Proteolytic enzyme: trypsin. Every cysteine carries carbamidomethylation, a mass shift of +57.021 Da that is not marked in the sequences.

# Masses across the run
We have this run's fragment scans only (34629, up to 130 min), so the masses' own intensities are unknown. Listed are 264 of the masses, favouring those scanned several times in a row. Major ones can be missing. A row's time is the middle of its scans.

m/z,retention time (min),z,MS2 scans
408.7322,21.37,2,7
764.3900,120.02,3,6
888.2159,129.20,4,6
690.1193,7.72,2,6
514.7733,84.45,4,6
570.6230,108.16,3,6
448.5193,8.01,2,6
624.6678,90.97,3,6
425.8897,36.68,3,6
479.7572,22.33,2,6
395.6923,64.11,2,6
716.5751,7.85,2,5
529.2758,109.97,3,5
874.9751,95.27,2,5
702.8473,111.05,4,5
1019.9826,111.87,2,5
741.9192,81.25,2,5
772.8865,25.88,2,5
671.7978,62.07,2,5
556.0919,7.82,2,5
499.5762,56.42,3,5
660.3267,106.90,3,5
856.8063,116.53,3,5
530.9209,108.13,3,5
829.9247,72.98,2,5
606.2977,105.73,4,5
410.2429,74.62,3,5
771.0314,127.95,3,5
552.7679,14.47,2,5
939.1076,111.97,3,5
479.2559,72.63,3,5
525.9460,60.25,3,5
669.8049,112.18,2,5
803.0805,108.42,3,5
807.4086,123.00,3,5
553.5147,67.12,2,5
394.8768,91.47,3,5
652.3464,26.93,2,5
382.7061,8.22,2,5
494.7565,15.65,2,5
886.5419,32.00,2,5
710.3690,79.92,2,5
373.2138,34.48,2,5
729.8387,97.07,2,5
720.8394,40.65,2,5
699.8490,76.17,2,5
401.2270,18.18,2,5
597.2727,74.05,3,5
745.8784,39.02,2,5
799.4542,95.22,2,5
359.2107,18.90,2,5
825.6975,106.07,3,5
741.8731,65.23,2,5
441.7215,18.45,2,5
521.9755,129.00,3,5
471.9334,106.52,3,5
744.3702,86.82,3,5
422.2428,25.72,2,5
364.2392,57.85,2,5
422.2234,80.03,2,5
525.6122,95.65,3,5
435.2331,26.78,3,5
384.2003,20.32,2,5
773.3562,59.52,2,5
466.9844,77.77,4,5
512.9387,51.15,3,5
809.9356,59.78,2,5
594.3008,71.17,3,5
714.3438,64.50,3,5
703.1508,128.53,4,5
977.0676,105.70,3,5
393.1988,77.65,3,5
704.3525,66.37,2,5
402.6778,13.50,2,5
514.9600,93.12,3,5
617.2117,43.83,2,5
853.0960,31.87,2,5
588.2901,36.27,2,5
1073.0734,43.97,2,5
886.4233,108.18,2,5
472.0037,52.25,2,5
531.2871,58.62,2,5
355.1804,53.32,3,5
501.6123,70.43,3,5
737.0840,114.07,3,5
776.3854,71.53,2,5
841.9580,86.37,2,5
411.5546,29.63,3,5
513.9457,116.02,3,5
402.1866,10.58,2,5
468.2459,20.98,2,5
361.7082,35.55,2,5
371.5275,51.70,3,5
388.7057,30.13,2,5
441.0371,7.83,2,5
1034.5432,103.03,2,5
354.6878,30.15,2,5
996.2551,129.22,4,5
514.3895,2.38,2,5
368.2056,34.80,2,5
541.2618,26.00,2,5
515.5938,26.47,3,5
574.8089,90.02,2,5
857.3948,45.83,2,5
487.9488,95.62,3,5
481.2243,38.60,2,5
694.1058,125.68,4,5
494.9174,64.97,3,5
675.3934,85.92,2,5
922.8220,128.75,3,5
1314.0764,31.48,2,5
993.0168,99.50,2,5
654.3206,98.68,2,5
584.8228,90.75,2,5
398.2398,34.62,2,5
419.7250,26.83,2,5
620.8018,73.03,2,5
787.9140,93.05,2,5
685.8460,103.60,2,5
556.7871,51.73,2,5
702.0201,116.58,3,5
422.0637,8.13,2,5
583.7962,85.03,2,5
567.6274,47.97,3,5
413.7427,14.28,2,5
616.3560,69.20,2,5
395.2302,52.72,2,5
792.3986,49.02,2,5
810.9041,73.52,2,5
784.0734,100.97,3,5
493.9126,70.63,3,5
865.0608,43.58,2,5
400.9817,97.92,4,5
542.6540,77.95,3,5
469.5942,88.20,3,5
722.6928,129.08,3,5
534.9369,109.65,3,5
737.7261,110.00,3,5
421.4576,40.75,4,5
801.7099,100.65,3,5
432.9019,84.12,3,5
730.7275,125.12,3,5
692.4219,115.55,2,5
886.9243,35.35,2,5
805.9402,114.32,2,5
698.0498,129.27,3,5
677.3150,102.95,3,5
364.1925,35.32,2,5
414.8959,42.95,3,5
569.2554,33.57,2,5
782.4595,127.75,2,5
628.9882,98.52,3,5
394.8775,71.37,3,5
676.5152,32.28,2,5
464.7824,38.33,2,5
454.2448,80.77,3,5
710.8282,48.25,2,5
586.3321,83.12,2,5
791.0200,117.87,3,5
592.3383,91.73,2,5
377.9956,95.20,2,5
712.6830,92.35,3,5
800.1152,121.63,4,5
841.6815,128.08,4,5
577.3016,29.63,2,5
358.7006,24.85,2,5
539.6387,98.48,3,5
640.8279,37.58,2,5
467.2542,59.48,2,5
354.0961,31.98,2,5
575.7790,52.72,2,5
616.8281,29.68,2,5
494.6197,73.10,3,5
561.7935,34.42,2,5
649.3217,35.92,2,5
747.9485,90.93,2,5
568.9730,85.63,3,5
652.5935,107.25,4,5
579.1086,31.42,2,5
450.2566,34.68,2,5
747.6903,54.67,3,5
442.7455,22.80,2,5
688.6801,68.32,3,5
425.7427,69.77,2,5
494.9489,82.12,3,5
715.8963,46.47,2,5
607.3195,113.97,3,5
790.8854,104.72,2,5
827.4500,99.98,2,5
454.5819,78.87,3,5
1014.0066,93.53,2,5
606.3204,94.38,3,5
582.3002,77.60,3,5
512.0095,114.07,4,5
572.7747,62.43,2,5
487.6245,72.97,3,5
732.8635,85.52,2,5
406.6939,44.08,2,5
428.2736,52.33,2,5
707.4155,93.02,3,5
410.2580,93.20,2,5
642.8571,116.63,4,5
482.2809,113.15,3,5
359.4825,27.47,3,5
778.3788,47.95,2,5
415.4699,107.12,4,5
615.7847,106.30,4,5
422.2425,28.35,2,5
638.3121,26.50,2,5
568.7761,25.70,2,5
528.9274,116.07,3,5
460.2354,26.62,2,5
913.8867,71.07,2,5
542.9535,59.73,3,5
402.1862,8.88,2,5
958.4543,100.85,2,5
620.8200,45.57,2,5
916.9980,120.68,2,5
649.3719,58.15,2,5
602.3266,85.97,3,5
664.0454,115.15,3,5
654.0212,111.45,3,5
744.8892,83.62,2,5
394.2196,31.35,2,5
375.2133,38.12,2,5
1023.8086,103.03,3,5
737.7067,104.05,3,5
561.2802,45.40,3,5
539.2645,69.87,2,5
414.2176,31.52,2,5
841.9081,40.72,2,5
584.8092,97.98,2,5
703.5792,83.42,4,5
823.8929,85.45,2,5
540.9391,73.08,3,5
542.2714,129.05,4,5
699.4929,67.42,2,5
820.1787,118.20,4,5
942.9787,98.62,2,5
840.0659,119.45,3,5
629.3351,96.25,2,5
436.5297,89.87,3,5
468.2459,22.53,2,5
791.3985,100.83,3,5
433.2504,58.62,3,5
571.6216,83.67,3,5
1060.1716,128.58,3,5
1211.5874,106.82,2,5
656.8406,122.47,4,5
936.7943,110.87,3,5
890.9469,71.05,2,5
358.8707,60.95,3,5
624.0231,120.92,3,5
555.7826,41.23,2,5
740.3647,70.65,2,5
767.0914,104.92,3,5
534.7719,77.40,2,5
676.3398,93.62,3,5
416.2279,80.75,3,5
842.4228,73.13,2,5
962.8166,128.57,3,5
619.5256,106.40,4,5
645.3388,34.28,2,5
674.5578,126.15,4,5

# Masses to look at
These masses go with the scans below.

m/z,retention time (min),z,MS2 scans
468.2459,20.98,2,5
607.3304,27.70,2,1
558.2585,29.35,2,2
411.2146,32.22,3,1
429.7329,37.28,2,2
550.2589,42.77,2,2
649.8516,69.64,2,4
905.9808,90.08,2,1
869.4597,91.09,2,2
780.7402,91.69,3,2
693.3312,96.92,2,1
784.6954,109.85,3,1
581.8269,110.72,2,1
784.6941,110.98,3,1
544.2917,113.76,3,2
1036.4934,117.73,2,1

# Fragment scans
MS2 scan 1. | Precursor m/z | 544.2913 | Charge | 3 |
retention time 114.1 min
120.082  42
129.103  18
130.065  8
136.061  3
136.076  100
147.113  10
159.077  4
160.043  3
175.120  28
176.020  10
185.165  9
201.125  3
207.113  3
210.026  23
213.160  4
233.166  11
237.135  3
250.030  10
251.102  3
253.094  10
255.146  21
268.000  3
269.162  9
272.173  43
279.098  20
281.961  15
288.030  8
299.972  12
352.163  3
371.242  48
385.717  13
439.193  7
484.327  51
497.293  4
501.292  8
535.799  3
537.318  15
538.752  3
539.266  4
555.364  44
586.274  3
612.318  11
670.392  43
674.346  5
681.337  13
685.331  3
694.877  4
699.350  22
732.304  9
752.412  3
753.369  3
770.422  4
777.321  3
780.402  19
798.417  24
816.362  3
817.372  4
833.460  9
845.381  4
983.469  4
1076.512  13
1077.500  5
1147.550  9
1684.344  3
Interpretation: LFVHDSVYDALVPR
Chance of being right: 99%
Alternatives: none close
Fragment assignments: [(175.120, "y1"), (272.173, "y2"), (371.242, "y3"), (484.327, "y4"), (555.364, "y5"), (670.392, "y6"), (833.460, "y7"), (497.293, "b4"), (612.318, "b5"), (699.350, "b6"), (798.417, "b7"), (1076.512, "b9"), (1147.550, "b10"), (255.146, "y2-NH3"), (681.337, "b6-H2O"), (780.402, "b7-H2O"), (233.166, "a2"), (770.422, "a7"), (185.165, "LV-CO internal"), (213.160, "LV internal"), (237.135, "VH internal"), (251.102, "YD-CO internal"), (253.094, "HD internal"), (279.098, "YD internal"), (352.163, "VHD internal"), (439.193, "VHDS internal"), (120.082, "imm(F)"), (136.076, "imm(Y)")]

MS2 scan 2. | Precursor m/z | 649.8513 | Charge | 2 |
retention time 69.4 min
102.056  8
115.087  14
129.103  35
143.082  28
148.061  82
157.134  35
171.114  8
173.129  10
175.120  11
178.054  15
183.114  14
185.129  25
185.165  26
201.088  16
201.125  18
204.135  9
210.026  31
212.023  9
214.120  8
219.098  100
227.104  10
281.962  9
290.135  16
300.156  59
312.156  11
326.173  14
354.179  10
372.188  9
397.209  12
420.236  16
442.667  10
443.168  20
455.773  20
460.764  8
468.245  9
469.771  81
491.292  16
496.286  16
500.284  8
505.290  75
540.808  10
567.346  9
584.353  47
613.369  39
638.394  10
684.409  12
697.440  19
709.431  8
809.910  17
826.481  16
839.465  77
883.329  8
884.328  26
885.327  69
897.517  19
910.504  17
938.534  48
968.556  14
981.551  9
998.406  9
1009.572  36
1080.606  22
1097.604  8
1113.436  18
Interpretation: AGGSVKLPEVAAAE
Chance of being right: 99%
Alternatives: none close
Fragment assignments: [(148.061, "y1"), (219.098, "y2"), (290.135, "y3"), (372.188, "b5"), (500.284, "b6"), (613.369, "b7"), (839.465, "b9"), (420.236, "b9^2+"), (938.534, "b10"), (469.771, "b10^2+"), (1009.572, "b11"), (505.290, "b11^2+"), (1080.606, "b12"), (540.808, "b12^2+"), (201.088, "y2-H2O"), (354.179, "b5-H2O"), (460.764, "b10-H2O^2+"), (496.286, "b11-H2O^2+"), (115.087, "AA-CO internal"), (143.082, "AA internal"), (171.114, "VA internal"), (214.120, "AAA internal"), (227.104, "PE internal"), (300.156, "EVA internal"), (326.173, "PEV internal"), (397.209, "PEVA internal"), (468.245, "PEVAA internal"), (102.056, "imm(E)")]

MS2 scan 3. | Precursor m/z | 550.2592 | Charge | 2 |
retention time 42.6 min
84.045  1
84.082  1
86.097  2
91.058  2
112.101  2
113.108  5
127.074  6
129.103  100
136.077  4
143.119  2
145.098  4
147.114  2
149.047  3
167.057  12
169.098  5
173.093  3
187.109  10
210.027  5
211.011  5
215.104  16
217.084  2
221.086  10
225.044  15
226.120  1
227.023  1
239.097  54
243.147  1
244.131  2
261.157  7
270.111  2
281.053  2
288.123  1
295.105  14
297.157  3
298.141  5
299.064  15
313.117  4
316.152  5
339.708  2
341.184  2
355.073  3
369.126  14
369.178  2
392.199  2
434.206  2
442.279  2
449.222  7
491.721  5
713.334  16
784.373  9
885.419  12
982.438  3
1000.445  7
Interpretation: VDTAYTGMNK
Chance of being right: 99%
Alternatives: none close
Fragment assignments: [(147.114, "y1"), (261.157, "y2"), (392.199, "y3"), (449.222, "y4"), (713.334, "y6"), (784.373, "y7"), (885.419, "y8"), (1000.445, "y9"), (215.104, "b2"), (316.152, "b3"), (129.103, "y1-H2O"), (243.147, "y2-H2O"), (244.131, "y2-NH3"), (434.206, "y8-H2O^2+"), (982.438, "y9-H2O"), (491.721, "y9-H2O^2+"), (298.141, "b3-H2O"), (369.178, "b4-H2O"), (187.109, "a2"), (270.111, "DTA-H2O internal"), (288.123, "DTA internal"), (84.082, "imm(K-NH3)"), (136.077, "imm(Y)")]

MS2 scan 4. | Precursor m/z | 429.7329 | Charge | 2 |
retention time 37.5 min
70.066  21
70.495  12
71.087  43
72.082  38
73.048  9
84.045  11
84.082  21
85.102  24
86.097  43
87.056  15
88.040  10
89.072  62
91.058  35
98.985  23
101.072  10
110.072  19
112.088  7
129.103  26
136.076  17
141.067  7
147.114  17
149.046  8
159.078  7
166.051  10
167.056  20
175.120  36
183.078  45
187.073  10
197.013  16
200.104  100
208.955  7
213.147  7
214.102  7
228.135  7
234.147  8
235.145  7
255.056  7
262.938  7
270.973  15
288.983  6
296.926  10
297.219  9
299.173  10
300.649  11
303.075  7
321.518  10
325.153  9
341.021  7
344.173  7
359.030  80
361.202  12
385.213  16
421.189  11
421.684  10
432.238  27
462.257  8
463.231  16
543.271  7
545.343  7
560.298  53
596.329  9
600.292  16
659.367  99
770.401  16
Interpretation: AQVQAWR
Chance of being right: 99%
Alternatives: none close
Fragment assignments: [(175.120, "y1"), (361.202, "y2"), (432.238, "y3"), (560.298, "y4"), (659.367, "y5"), (200.104, "b2"), (299.173, "b3"), (344.173, "y2-NH3"), (543.271, "y4-NH3"), (770.401, "y6-NH3"), (183.078, "b2-NH3"), (72.082, "imm(V)"), (84.045, "imm(Q-NH3)"), (101.072, "imm(Q)"), (112.088, "imm(R-NH3)")]

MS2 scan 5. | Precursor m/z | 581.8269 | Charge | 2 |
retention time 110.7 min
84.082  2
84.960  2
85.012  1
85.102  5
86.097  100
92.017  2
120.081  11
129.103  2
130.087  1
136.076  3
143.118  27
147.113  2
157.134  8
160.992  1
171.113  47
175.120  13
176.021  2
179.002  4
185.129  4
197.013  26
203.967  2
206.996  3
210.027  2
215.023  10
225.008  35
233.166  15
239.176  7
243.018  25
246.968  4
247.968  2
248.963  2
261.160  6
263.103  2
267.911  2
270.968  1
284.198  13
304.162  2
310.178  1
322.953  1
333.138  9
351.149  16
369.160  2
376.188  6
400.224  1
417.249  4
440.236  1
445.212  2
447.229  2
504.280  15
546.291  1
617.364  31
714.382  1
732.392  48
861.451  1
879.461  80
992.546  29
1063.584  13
Interpretation: VAIFDLSLER
Chance of being right: 99%
Alternatives: none close
Fragment assignments: [(175.120, "y1"), (304.162, "y2"), (417.249, "y3"), (504.280, "y4"), (617.364, "y5"), (732.392, "y6"), (879.461, "y7"), (440.236, "y7^2+"), (992.546, "y8"), (1063.584, "y9"), (171.113, "b2"), (284.198, "b3"), (546.291, "b5"), (400.224, "y3-NH3"), (714.382, "y6-H2O"), (861.451, "y7-H2O"), (143.118, "a2"), (157.134, "AI-CO internal"), (185.129, "AI internal"), (233.166, "IF-CO internal"), (261.160, "IF internal"), (263.103, "FD internal"), (376.188, "IFD internal"), (447.229, "AIFD internal"), (86.097, "imm(L/I)"), (120.081, "imm(F)")]

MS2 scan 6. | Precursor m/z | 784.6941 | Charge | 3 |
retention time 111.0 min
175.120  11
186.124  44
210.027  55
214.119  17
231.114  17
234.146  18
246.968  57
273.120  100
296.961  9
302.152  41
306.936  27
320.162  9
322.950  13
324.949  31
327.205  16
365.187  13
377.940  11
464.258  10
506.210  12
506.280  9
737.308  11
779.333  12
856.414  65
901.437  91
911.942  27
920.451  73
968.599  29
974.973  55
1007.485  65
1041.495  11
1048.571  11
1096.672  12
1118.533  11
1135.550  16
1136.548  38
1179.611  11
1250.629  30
Interpretation: TGNMFGTETYAMKPDIMVMSK
Chance of being right: 99%
Alternatives: none close
Fragment assignments: [(234.146, "y2"), (365.187, "y3"), (464.258, "y4"), (920.451, "y8"), (1048.571, "y9"), (1179.611, "y10"), (1250.629, "y11"), (901.437, "y16^2+"), (974.973, "y17^2+"), (273.120, "b3")]

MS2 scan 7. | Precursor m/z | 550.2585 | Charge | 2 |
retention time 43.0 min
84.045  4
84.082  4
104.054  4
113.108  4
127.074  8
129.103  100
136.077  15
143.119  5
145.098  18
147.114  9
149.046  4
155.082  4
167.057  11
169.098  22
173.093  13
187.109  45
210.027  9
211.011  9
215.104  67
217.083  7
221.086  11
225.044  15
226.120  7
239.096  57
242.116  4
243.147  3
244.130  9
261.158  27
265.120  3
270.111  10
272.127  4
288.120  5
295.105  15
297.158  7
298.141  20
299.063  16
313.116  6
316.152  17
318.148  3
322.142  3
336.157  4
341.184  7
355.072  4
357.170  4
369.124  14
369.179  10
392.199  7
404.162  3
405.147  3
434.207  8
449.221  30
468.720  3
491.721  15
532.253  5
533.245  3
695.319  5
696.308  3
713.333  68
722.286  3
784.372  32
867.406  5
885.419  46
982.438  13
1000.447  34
The same precursor as scan 3 and at about the same time. Shared peaks include that scan's y1, y2, y3, y4, y6, y7, y8 and y9.
Interpretation: VDTAYTGMNK
Chance of being right: 99%
Alternatives: none close
Fragment assignments: [(147.114, "y1"), (261.158, "y2"), (392.199, "y3"), (449.221, "y4"), (713.333, "y6"), (357.170, "y6^2+"), (784.372, "y7"), (885.419, "y8"), (1000.447, "y9"), (215.104, "b2"), (316.152, "b3"), (129.103, "y1-H2O"), (243.147, "y2-H2O"), (244.130, "y2-NH3"), (533.245, "y5-NH3"), (695.319, "y6-H2O"), (696.308, "y6-NH3"), (867.406, "y8-H2O"), (434.207, "y8-H2O^2+"), (982.438, "y9-H2O"), (491.721, "y9-H2O^2+"), (298.141, "b3-H2O"), (369.179, "b4-H2O"), (187.109, "a2"), (145.098, "TA-CO internal"), (155.082, "TA-H2O internal"), (173.093, "TA internal"), (217.083, "DT internal"), (265.120, "YT internal"), (270.111, "DTA-H2O internal"), (288.120, "DTA internal"), (318.148, "TAY-H2O internal"), (322.142, "YTG internal"), (336.157, "TAY internal"), (404.162, "TGMN internal"), (84.082, "imm(K-NH3)"), (104.054, "imm(M)"), (136.077, "imm(Y)")]

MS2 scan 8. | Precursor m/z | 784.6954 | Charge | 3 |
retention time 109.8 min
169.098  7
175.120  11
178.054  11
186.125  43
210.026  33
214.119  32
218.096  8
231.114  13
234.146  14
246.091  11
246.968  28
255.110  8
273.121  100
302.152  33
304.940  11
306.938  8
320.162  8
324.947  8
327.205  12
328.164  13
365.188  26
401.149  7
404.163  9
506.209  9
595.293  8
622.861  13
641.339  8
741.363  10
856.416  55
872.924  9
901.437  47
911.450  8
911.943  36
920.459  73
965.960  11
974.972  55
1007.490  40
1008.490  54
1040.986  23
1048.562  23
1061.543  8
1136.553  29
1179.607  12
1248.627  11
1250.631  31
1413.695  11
The same precursor as scan 6. The peaks in common include scan 6's y2, y3, y8, y9, y10, y11, y16^2+ and y17^2+.
Interpretation: TGNMFGTETYAMKPDIMVMSK
Chance of being right: 99%
Alternatives: none close
Fragment assignments: [(234.146, "y2"), (365.188, "y3"), (595.293, "y5"), (920.459, "y8"), (1048.562, "y9"), (1179.607, "y10"), (1250.631, "y11"), (1413.695, "y12"), (872.924, "y15^2+"), (901.437, "y16^2+"), (974.972, "y17^2+"), (273.121, "b3"), (404.163, "b4"), (965.960, "y17-H2O^2+"), (255.110, "b3-H2O"), (218.096, "NM-CO internal"), (246.091, "NM internal")]

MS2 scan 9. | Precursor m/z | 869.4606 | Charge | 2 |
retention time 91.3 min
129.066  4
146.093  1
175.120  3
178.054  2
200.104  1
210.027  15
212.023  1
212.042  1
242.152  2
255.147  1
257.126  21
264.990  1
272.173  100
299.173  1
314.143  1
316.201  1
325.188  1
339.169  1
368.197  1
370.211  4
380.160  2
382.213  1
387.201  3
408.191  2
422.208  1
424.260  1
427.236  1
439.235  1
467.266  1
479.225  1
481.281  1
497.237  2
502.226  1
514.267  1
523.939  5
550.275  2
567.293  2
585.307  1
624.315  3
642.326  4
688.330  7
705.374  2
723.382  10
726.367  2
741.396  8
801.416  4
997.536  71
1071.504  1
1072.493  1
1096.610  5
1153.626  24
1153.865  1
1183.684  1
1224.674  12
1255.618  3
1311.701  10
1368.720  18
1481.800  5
Interpretation: GAQLGSAGVPVISVDDPR
Chance of being right: 99%
Alternatives: none close
Fragment assignments: [(175.120, "y1"), (272.173, "y2"), (387.201, "y3"), (502.226, "y4"), (688.330, "y6"), (801.416, "y7"), (997.536, "y9"), (1096.610, "y10"), (1153.626, "y11"), (1224.674, "y12"), (1311.701, "y13"), (1368.720, "y14"), (1481.800, "y15"), (129.066, "b2"), (257.126, "b3"), (370.211, "b4"), (427.236, "b5"), (514.267, "b6"), (585.307, "b7"), (642.326, "b8"), (741.396, "b9"), (255.147, "y2-NH3"), (497.237, "b6-NH3"), (567.293, "b7-H2O"), (624.315, "b8-H2O"), (723.382, "b9-H2O"), (200.104, "AQ internal"), (242.152, "QL internal"), (299.173, "QLG internal"), (325.188, "AGVP internal")]

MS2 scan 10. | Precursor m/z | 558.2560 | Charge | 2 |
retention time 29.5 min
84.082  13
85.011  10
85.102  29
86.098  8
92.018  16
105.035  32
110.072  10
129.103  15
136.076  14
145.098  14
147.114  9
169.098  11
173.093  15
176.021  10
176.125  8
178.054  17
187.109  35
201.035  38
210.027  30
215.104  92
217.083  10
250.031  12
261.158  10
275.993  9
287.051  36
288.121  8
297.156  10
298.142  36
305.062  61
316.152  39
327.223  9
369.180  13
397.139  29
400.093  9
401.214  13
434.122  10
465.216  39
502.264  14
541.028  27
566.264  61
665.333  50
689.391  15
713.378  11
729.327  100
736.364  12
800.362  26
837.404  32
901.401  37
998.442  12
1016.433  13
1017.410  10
Compared with scan 3, this peptide measures about 15.99 Da heavier. Shared peaks include that scan's b2, b3, y1 and y2. Moved by the same mass: that scan's y4 to 465.216, y6 to 729.327, y7 to 800.362, y8 to 901.401, y9 to 1016.433.
Interpretation: VDTAYTGM[Oxidation]NK
Chance of being right: 99%
Alternatives: none close
Fragment assignments: [(147.114, "y1"), (261.158, "y2"), (465.216, "y4"), (566.264, "y5"), (729.327, "y6"), (800.362, "y7"), (901.401, "y8"), (1016.433, "y9"), (215.104, "b2"), (316.152, "b3"), (129.103, "y1-H2O"), (401.214, "y4-CH4SO"), (502.264, "y5-CH4SO"), (665.333, "y6-CH4SO"), (736.364, "y7-CH4SO"), (998.442, "y9-H2O"), (298.142, "b3-H2O"), (369.180, "b4-H2O"), (187.109, "a2"), (145.098, "TA-CO internal"), (173.093, "TA internal"), (217.083, "DT internal"), (288.121, "DTA internal"), (84.082, "imm(K-NH3)"), (136.076, "imm(Y)")]

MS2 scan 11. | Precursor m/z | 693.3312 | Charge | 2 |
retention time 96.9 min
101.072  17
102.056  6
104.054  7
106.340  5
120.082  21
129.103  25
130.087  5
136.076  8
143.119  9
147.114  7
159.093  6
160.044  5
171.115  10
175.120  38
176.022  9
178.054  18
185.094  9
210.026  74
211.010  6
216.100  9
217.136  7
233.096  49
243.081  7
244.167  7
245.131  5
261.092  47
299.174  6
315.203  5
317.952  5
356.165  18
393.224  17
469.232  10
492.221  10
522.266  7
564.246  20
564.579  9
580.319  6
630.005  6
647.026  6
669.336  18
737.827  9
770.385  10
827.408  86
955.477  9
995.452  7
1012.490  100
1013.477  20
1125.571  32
Interpretation: EMLGQGTFEFAR
Chance of being right: 99%
Alternatives: none close
Fragment assignments: [(175.120, "y1"), (393.224, "y3"), (522.266, "y4"), (669.336, "y5"), (770.385, "y6"), (827.408, "y7"), (955.477, "y8"), (1012.490, "y9"), (1125.571, "y10"), (261.092, "b2"), (469.232, "y8-H2O^2+"), (995.452, "y9-NH3"), (243.081, "b2-H2O"), (356.165, "b3-H2O"), (102.056, "a1"), (233.096, "a2"), (143.119, "LG-CO internal"), (171.115, "LG internal"), (217.136, "ML-CO internal"), (245.131, "ML internal"), (299.174, "LGQ internal"), (101.072, "imm(Q)"), (104.054, "imm(M)"), (120.082, "imm(F)")]

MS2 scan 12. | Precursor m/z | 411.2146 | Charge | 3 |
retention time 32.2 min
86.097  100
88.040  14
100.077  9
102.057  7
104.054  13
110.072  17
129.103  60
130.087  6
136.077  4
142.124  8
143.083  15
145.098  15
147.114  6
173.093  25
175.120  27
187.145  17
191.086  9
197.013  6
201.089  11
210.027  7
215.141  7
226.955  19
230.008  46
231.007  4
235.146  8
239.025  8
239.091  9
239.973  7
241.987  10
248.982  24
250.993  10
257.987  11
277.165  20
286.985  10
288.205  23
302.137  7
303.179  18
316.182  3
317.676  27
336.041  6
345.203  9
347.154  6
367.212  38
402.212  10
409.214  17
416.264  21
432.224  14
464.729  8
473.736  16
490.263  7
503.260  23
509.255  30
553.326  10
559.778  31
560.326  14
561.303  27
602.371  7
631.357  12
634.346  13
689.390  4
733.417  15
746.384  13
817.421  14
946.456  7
Interpretation: ITAEADKAAADR
Chance of being right: 99%
Alternatives: none close
Fragment assignments: [(175.120, "y1"), (432.224, "y4"), (503.260, "y5"), (631.357, "y6"), (316.182, "y6^2+"), (746.384, "y7"), (817.421, "y8"), (409.214, "y8^2+"), (946.456, "y9"), (473.736, "y9^2+"), (509.255, "y10^2+"), (559.778, "y11^2+"), (215.141, "b2"), (464.729, "y9-H2O^2+"), (187.145, "a2"), (302.137, "TAE internal"), (86.097, "imm(L/I)"), (88.040, "imm(D)"), (102.057, "imm(E)")]

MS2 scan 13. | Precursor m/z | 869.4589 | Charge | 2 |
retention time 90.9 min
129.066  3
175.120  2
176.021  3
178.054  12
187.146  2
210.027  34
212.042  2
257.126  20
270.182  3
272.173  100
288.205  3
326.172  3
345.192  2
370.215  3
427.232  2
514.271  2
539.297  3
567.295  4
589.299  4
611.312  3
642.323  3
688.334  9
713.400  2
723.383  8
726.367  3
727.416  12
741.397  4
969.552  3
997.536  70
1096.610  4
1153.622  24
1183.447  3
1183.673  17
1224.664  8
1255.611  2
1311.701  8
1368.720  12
Same precursor as scan 9 and at about the same time. Recurring here: that scan's y2, y6, y9, y10, y11, y12, y13 and y14.
Interpretation: GAQLGSAGVPVISVDDPR
Chance of being right: 99%
Alternatives: none close
Fragment assignments: [(175.120, "y1"), (272.173, "y2"), (688.334, "y6"), (997.536, "y9"), (1096.610, "y10"), (1153.622, "y11"), (1224.664, "y12"), (1311.701, "y13"), (1368.720, "y14"), (129.066, "b2"), (257.126, "b3"), (370.215, "b4"), (427.232, "b5"), (514.271, "b6"), (642.323, "b8"), (741.397, "b9"), (567.295, "b7-H2O"), (723.383, "b9-H2O"), (713.400, "a9")]

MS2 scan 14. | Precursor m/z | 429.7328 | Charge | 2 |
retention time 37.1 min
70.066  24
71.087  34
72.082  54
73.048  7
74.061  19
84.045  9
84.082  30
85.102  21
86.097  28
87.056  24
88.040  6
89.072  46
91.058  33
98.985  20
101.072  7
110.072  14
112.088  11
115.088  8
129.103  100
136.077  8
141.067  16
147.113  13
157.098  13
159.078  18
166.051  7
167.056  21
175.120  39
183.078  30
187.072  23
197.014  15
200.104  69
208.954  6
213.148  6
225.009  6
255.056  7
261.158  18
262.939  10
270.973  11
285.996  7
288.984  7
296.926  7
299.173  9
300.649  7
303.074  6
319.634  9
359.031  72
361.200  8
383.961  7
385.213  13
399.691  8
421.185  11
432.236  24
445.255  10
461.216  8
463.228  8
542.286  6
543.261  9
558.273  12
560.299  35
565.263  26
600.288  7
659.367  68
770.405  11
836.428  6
The same precursor as scan 4 and at about the same time. Shared peaks include that scan's b2, b3, y1, y2, y3, y4 and y5.
Interpretation: AQVQAWR
Chance of being right: 99%
Alternatives: none close
Fragment assignments: [(175.120, "y1"), (361.200, "y2"), (432.236, "y3"), (560.299, "y4"), (659.367, "y5"), (200.104, "b2"), (299.173, "b3"), (542.286, "y4-H2O"), (770.405, "y6-NH3"), (183.078, "b2-NH3"), (72.082, "imm(V)"), (84.045, "imm(Q-NH3)"), (101.072, "imm(Q)"), (112.088, "imm(R-NH3)")]

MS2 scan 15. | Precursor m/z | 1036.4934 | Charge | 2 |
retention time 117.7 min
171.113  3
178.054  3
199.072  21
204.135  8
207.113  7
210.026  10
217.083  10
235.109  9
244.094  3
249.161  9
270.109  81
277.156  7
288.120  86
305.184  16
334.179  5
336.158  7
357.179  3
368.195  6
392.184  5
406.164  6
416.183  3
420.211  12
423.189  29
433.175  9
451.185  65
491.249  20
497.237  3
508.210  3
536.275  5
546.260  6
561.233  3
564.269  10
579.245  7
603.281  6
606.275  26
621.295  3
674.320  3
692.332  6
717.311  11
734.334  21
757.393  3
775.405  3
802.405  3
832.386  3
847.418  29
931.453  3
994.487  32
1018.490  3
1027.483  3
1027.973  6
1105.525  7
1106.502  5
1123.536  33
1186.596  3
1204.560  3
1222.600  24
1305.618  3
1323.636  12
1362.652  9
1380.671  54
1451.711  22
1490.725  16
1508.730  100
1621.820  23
Interpretation: DTAYIGAGTVEFLQDADTGK
Chance of being right: 99%
Alternatives: none close
Fragment assignments: [(204.135, "y2"), (305.184, "y3"), (420.211, "y4"), (491.249, "y5"), (606.275, "y6"), (734.334, "y7"), (847.418, "y8"), (994.487, "y9"), (1123.536, "y10"), (1222.600, "y11"), (1380.671, "y13"), (1451.711, "y14"), (1508.730, "y15"), (1621.820, "y16"), (217.083, "b2"), (288.120, "b3"), (451.185, "b4"), (564.269, "b5"), (621.295, "b6"), (692.332, "b7"), (717.311, "y7-NH3"), (1105.525, "y10-H2O"), (1106.502, "y10-NH3"), (1362.652, "y13-H2O"), (1490.725, "y15-H2O"), (802.405, "y16-H2O^2+"), (199.072, "b2-H2O"), (270.109, "b3-H2O"), (433.175, "b4-H2O"), (546.260, "b5-H2O"), (603.281, "b6-H2O"), (674.320, "b7-H2O"), (832.386, "b9-H2O"), (931.453, "b10-H2O"), (423.189, "a4"), (536.275, "a5"), (171.113, "IG internal"), (207.113, "AY-CO internal"), (235.109, "AY internal"), (244.094, "QD internal"), (249.161, "YI-CO internal"), (277.156, "YI internal"), (334.179, "YIG internal"), (336.158, "TAY internal"), (357.179, "LQD internal")]

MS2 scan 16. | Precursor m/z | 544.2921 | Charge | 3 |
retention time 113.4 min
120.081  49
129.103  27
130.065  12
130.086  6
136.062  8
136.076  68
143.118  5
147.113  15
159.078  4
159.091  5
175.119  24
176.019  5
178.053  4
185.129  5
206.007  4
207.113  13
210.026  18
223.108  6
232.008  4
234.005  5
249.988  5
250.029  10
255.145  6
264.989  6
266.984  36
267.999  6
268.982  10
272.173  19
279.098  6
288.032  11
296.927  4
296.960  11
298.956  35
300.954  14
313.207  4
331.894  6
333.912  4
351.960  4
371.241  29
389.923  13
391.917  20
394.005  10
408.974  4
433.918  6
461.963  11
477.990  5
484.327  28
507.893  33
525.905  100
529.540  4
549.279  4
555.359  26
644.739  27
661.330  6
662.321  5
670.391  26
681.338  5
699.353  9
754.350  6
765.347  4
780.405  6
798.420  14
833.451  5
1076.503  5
Same precursor as scan 1. Shared peaks include that scan's b9, y1, y2, y3, y4, y5, y6 and y7.
Interpretation: LFVHDSVYDALVPR
Chance of being right: 99%
Alternatives: none close
Fragment assignments: [(175.119, "y1"), (272.173, "y2"), (371.241, "y3"), (484.327, "y4"), (555.359, "y5"), (670.391, "y6"), (833.451, "y7"), (699.353, "b6"), (798.420, "b7"), (1076.503, "b9"), (255.145, "y2-NH3"), (681.338, "b6-H2O"), (780.405, "b7-H2O"), (120.081, "imm(F)"), (136.076, "imm(Y)")]

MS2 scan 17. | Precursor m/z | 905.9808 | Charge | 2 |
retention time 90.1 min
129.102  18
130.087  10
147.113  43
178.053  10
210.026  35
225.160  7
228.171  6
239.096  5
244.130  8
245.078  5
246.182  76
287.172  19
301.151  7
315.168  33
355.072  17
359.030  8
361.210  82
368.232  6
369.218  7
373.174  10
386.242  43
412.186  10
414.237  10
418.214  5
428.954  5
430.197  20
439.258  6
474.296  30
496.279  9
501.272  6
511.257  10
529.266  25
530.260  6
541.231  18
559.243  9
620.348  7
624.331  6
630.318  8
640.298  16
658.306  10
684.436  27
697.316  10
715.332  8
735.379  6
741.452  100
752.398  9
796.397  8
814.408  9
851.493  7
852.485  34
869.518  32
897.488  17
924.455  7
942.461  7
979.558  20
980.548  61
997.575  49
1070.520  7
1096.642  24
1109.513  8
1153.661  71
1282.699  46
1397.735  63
Interpretation: VGSGLDEGVQQGPLIDVK
Chance of being right: 99%
Alternatives: none close
Fragment assignments: [(147.113, "y1"), (246.182, "y2"), (361.210, "y3"), (474.296, "y4"), (684.436, "y6"), (741.452, "y7"), (869.518, "y8"), (997.575, "y9"), (1096.642, "y10"), (1153.661, "y11"), (1282.699, "y12"), (1397.735, "y13"), (244.130, "b3"), (301.151, "b4"), (414.237, "b5"), (529.266, "b6"), (658.306, "b7"), (715.332, "b8"), (814.408, "b9"), (942.461, "b10"), (1070.520, "b11"), (130.087, "y1-NH3"), (228.171, "y2-H2O"), (851.493, "y8-H2O"), (852.485, "y8-NH3"), (979.558, "y9-H2O"), (980.548, "y9-NH3"), (511.257, "b6-H2O"), (640.298, "b7-H2O"), (697.316, "b8-H2O"), (796.397, "b9-H2O"), (924.455, "b10-H2O"), (1109.513, "b12-H2O"), (129.102, "a2"), (386.242, "a5"), (501.272, "a6"), (245.078, "DE internal"), (315.168, "GSGL internal"), (373.174, "SGLD internal"), (439.258, "PLID internal")]

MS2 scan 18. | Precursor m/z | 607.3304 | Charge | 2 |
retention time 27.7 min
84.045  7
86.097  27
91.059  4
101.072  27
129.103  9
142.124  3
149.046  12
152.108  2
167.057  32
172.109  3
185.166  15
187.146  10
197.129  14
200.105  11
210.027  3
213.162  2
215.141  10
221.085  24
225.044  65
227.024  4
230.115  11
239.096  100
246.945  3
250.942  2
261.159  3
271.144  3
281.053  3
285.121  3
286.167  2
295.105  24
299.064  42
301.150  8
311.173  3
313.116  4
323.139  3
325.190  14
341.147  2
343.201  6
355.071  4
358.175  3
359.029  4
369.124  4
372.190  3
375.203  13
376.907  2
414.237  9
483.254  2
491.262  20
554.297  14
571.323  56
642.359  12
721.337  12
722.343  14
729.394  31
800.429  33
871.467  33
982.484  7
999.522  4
Interpretation: LTQAASAPVNNK
Chance of being right: 99%
Alternatives: none close
Fragment assignments: [(261.159, "y2"), (375.203, "y3"), (571.323, "y5"), (642.359, "y6"), (729.394, "y7"), (800.429, "y8"), (871.467, "y9"), (999.522, "y10"), (215.141, "b2"), (343.201, "b3"), (414.237, "b4"), (129.103, "y1-H2O"), (358.175, "y3-NH3"), (982.484, "y10-NH3"), (491.262, "y10-H2O^2+"), (197.129, "b2-H2O"), (325.190, "b3-H2O"), (554.297, "b6-H2O"), (187.146, "a2"), (230.115, "AAS internal"), (271.144, "QAA internal"), (301.150, "TQA internal"), (311.173, "PVN internal"), (372.190, "TQAA internal"), (84.045, "imm(Q-NH3)"), (86.097, "imm(L/I)"), (101.072, "imm(Q)")]

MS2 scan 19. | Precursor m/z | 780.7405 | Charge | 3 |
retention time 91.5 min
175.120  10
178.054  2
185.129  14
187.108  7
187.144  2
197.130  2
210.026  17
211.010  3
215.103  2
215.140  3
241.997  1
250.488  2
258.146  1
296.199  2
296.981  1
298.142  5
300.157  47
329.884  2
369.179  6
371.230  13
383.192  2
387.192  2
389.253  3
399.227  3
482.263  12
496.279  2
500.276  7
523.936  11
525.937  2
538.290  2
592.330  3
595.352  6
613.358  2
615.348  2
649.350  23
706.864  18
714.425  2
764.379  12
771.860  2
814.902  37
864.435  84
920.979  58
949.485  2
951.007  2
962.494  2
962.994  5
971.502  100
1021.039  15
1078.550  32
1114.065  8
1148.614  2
Interpretation: LADVTIVTDDNPRSEVPETIR
Chance of being right: 99%
Alternatives: none close
Fragment assignments: [(175.120, "y1"), (389.253, "y3"), (615.348, "y5"), (714.425, "y6"), (592.330, "y10^2+"), (649.350, "y11^2+"), (706.864, "y12^2+"), (764.379, "y13^2+"), (814.902, "y14^2+"), (864.435, "y15^2+"), (920.979, "y16^2+"), (971.502, "y17^2+"), (1021.039, "y18^2+"), (1078.550, "y19^2+"), (1114.065, "y20^2+"), (185.129, "b2"), (300.157, "b3"), (399.227, "b4"), (500.276, "b5"), (613.358, "b6"), (962.494, "y17-H2O^2+"), (962.994, "y17-NH3^2+"), (482.263, "b5-H2O"), (595.352, "b6-H2O"), (371.230, "a4"), (187.108, "DV-CO internal"), (187.144, "TI-CO internal"), (197.130, "VP internal"), (215.103, "DV internal"), (215.140, "TI internal"), (387.192, "ADVT internal")]

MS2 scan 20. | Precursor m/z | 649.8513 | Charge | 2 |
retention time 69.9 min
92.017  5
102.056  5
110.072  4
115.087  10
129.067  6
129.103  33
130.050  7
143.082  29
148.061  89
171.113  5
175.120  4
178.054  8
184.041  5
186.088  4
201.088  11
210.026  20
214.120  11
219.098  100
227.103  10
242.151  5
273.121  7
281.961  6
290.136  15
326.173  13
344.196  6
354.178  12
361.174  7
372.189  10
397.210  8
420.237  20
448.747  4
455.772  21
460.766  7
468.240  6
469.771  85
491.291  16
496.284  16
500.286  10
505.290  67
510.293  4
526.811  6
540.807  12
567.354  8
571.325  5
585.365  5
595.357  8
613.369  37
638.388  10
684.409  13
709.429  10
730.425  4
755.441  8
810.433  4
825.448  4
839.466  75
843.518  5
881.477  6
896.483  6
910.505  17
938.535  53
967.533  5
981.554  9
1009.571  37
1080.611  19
Same precursor as scan 2 and at about the same time. Shared peaks include that scan's b10^2+, b11, b11^2+, b12, b12^2+, y1, y2 and y3.
Interpretation: AGGSVKLPEVAAAE
Chance of being right: 99%
Alternatives: none close
Fragment assignments: [(148.061, "y1"), (219.098, "y2"), (290.136, "y3"), (361.174, "y4"), (129.067, "b2"), (186.088, "b3"), (273.121, "b4"), (372.189, "b5"), (500.286, "b6"), (613.369, "b7"), (839.466, "b9"), (420.237, "b9^2+"), (938.535, "b10"), (469.771, "b10^2+"), (1009.571, "b11"), (505.290, "b11^2+"), (1080.611, "b12"), (540.807, "b12^2+"), (130.050, "y1-H2O"), (201.088, "y2-H2O"), (354.178, "b5-H2O"), (595.357, "b7-H2O"), (460.766, "b10-H2O^2+"), (496.284, "b11-H2O^2+"), (344.196, "a5"), (115.087, "AA-CO internal"), (143.082, "AA internal"), (171.113, "VA internal"), (214.120, "AAA internal"), (227.103, "PE internal"), (242.151, "VAA internal"), (326.173, "PEV internal"), (397.210, "PEVA internal"), (102.056, "imm(E)")]

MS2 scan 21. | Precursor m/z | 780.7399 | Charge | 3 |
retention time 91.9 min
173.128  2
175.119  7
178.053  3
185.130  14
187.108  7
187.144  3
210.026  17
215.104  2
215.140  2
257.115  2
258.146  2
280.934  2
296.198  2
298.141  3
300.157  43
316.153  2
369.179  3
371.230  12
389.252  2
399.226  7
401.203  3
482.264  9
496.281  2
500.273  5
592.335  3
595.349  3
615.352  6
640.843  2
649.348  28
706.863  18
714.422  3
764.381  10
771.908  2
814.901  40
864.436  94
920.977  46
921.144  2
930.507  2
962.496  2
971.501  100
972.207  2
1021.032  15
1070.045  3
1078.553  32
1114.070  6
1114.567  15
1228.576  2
The same precursor as scan 19 and at about the same time. The peaks in common include that scan's y13^2+, y14^2+, y15^2+, y16^2+, y17^2+, y18^2+, y19^2+ and y20^2+.
Interpretation: LADVTIVTDDNPRSEVPETIR
Chance of being right: 99%
Alternatives: none close
Fragment assignments: [(175.119, "y1"), (389.252, "y3"), (615.352, "y5"), (714.422, "y6"), (592.335, "y10^2+"), (649.348, "y11^2+"), (706.863, "y12^2+"), (764.381, "y13^2+"), (814.901, "y14^2+"), (864.436, "y15^2+"), (920.977, "y16^2+"), (971.501, "y17^2+"), (1021.032, "y18^2+"), (1078.553, "y19^2+"), (1114.070, "y20^2+"), (185.130, "b2"), (300.157, "b3"), (399.226, "b4"), (500.273, "b5"), (640.843, "y11-NH3^2+"), (962.496, "y17-H2O^2+"), (1070.045, "y19-NH3^2+"), (482.264, "b5-H2O"), (595.349, "b6-H2O"), (371.230, "a4"), (187.108, "DV-CO internal"), (187.144, "TI-CO internal"), (215.104, "DV internal"), (215.140, "TI internal"), (298.141, "DVT-H2O internal"), (316.153, "DVT internal"), (1114.567, "y20^2+ 13C")]

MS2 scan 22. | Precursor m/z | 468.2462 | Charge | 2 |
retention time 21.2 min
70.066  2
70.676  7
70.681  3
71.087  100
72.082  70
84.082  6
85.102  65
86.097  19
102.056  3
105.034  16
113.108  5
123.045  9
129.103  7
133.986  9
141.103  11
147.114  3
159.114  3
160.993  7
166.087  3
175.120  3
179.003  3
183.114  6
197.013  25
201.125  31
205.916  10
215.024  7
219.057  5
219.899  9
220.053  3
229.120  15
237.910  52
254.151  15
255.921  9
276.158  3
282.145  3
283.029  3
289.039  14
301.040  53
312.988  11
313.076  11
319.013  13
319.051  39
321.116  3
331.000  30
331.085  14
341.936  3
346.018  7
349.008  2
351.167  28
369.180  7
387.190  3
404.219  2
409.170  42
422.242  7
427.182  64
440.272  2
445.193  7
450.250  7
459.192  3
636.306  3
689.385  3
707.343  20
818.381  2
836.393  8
Interpretation: not identified

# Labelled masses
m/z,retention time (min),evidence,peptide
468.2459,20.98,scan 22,unassigned
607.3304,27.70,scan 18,LTQAASAPVNNK
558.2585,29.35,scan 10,VDTAYTGM[Oxidation]NK
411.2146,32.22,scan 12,ITAEADKAAADR
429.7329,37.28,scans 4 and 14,AQVQAWR
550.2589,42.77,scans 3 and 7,VDTAYTGMNK
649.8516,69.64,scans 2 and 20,AGGSVKLPEVAAAE
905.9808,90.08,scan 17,VGSGLDEGVQQGPLIDVK
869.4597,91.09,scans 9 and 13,GAQLGSAGVPVISVDDPR
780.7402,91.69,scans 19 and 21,LADVTIVTDDNPRSEVPETIR
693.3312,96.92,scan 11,EMLGQGTFEFAR
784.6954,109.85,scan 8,TGNMFGTETYAMKPDIMVMSK
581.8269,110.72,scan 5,VAIFDLSLER
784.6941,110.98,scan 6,TGNMFGTETYAMKPDIMVMSK
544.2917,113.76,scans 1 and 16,LFVHDSVYDALVPR
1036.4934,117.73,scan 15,DTAYIGAGTVEFLQDADTGK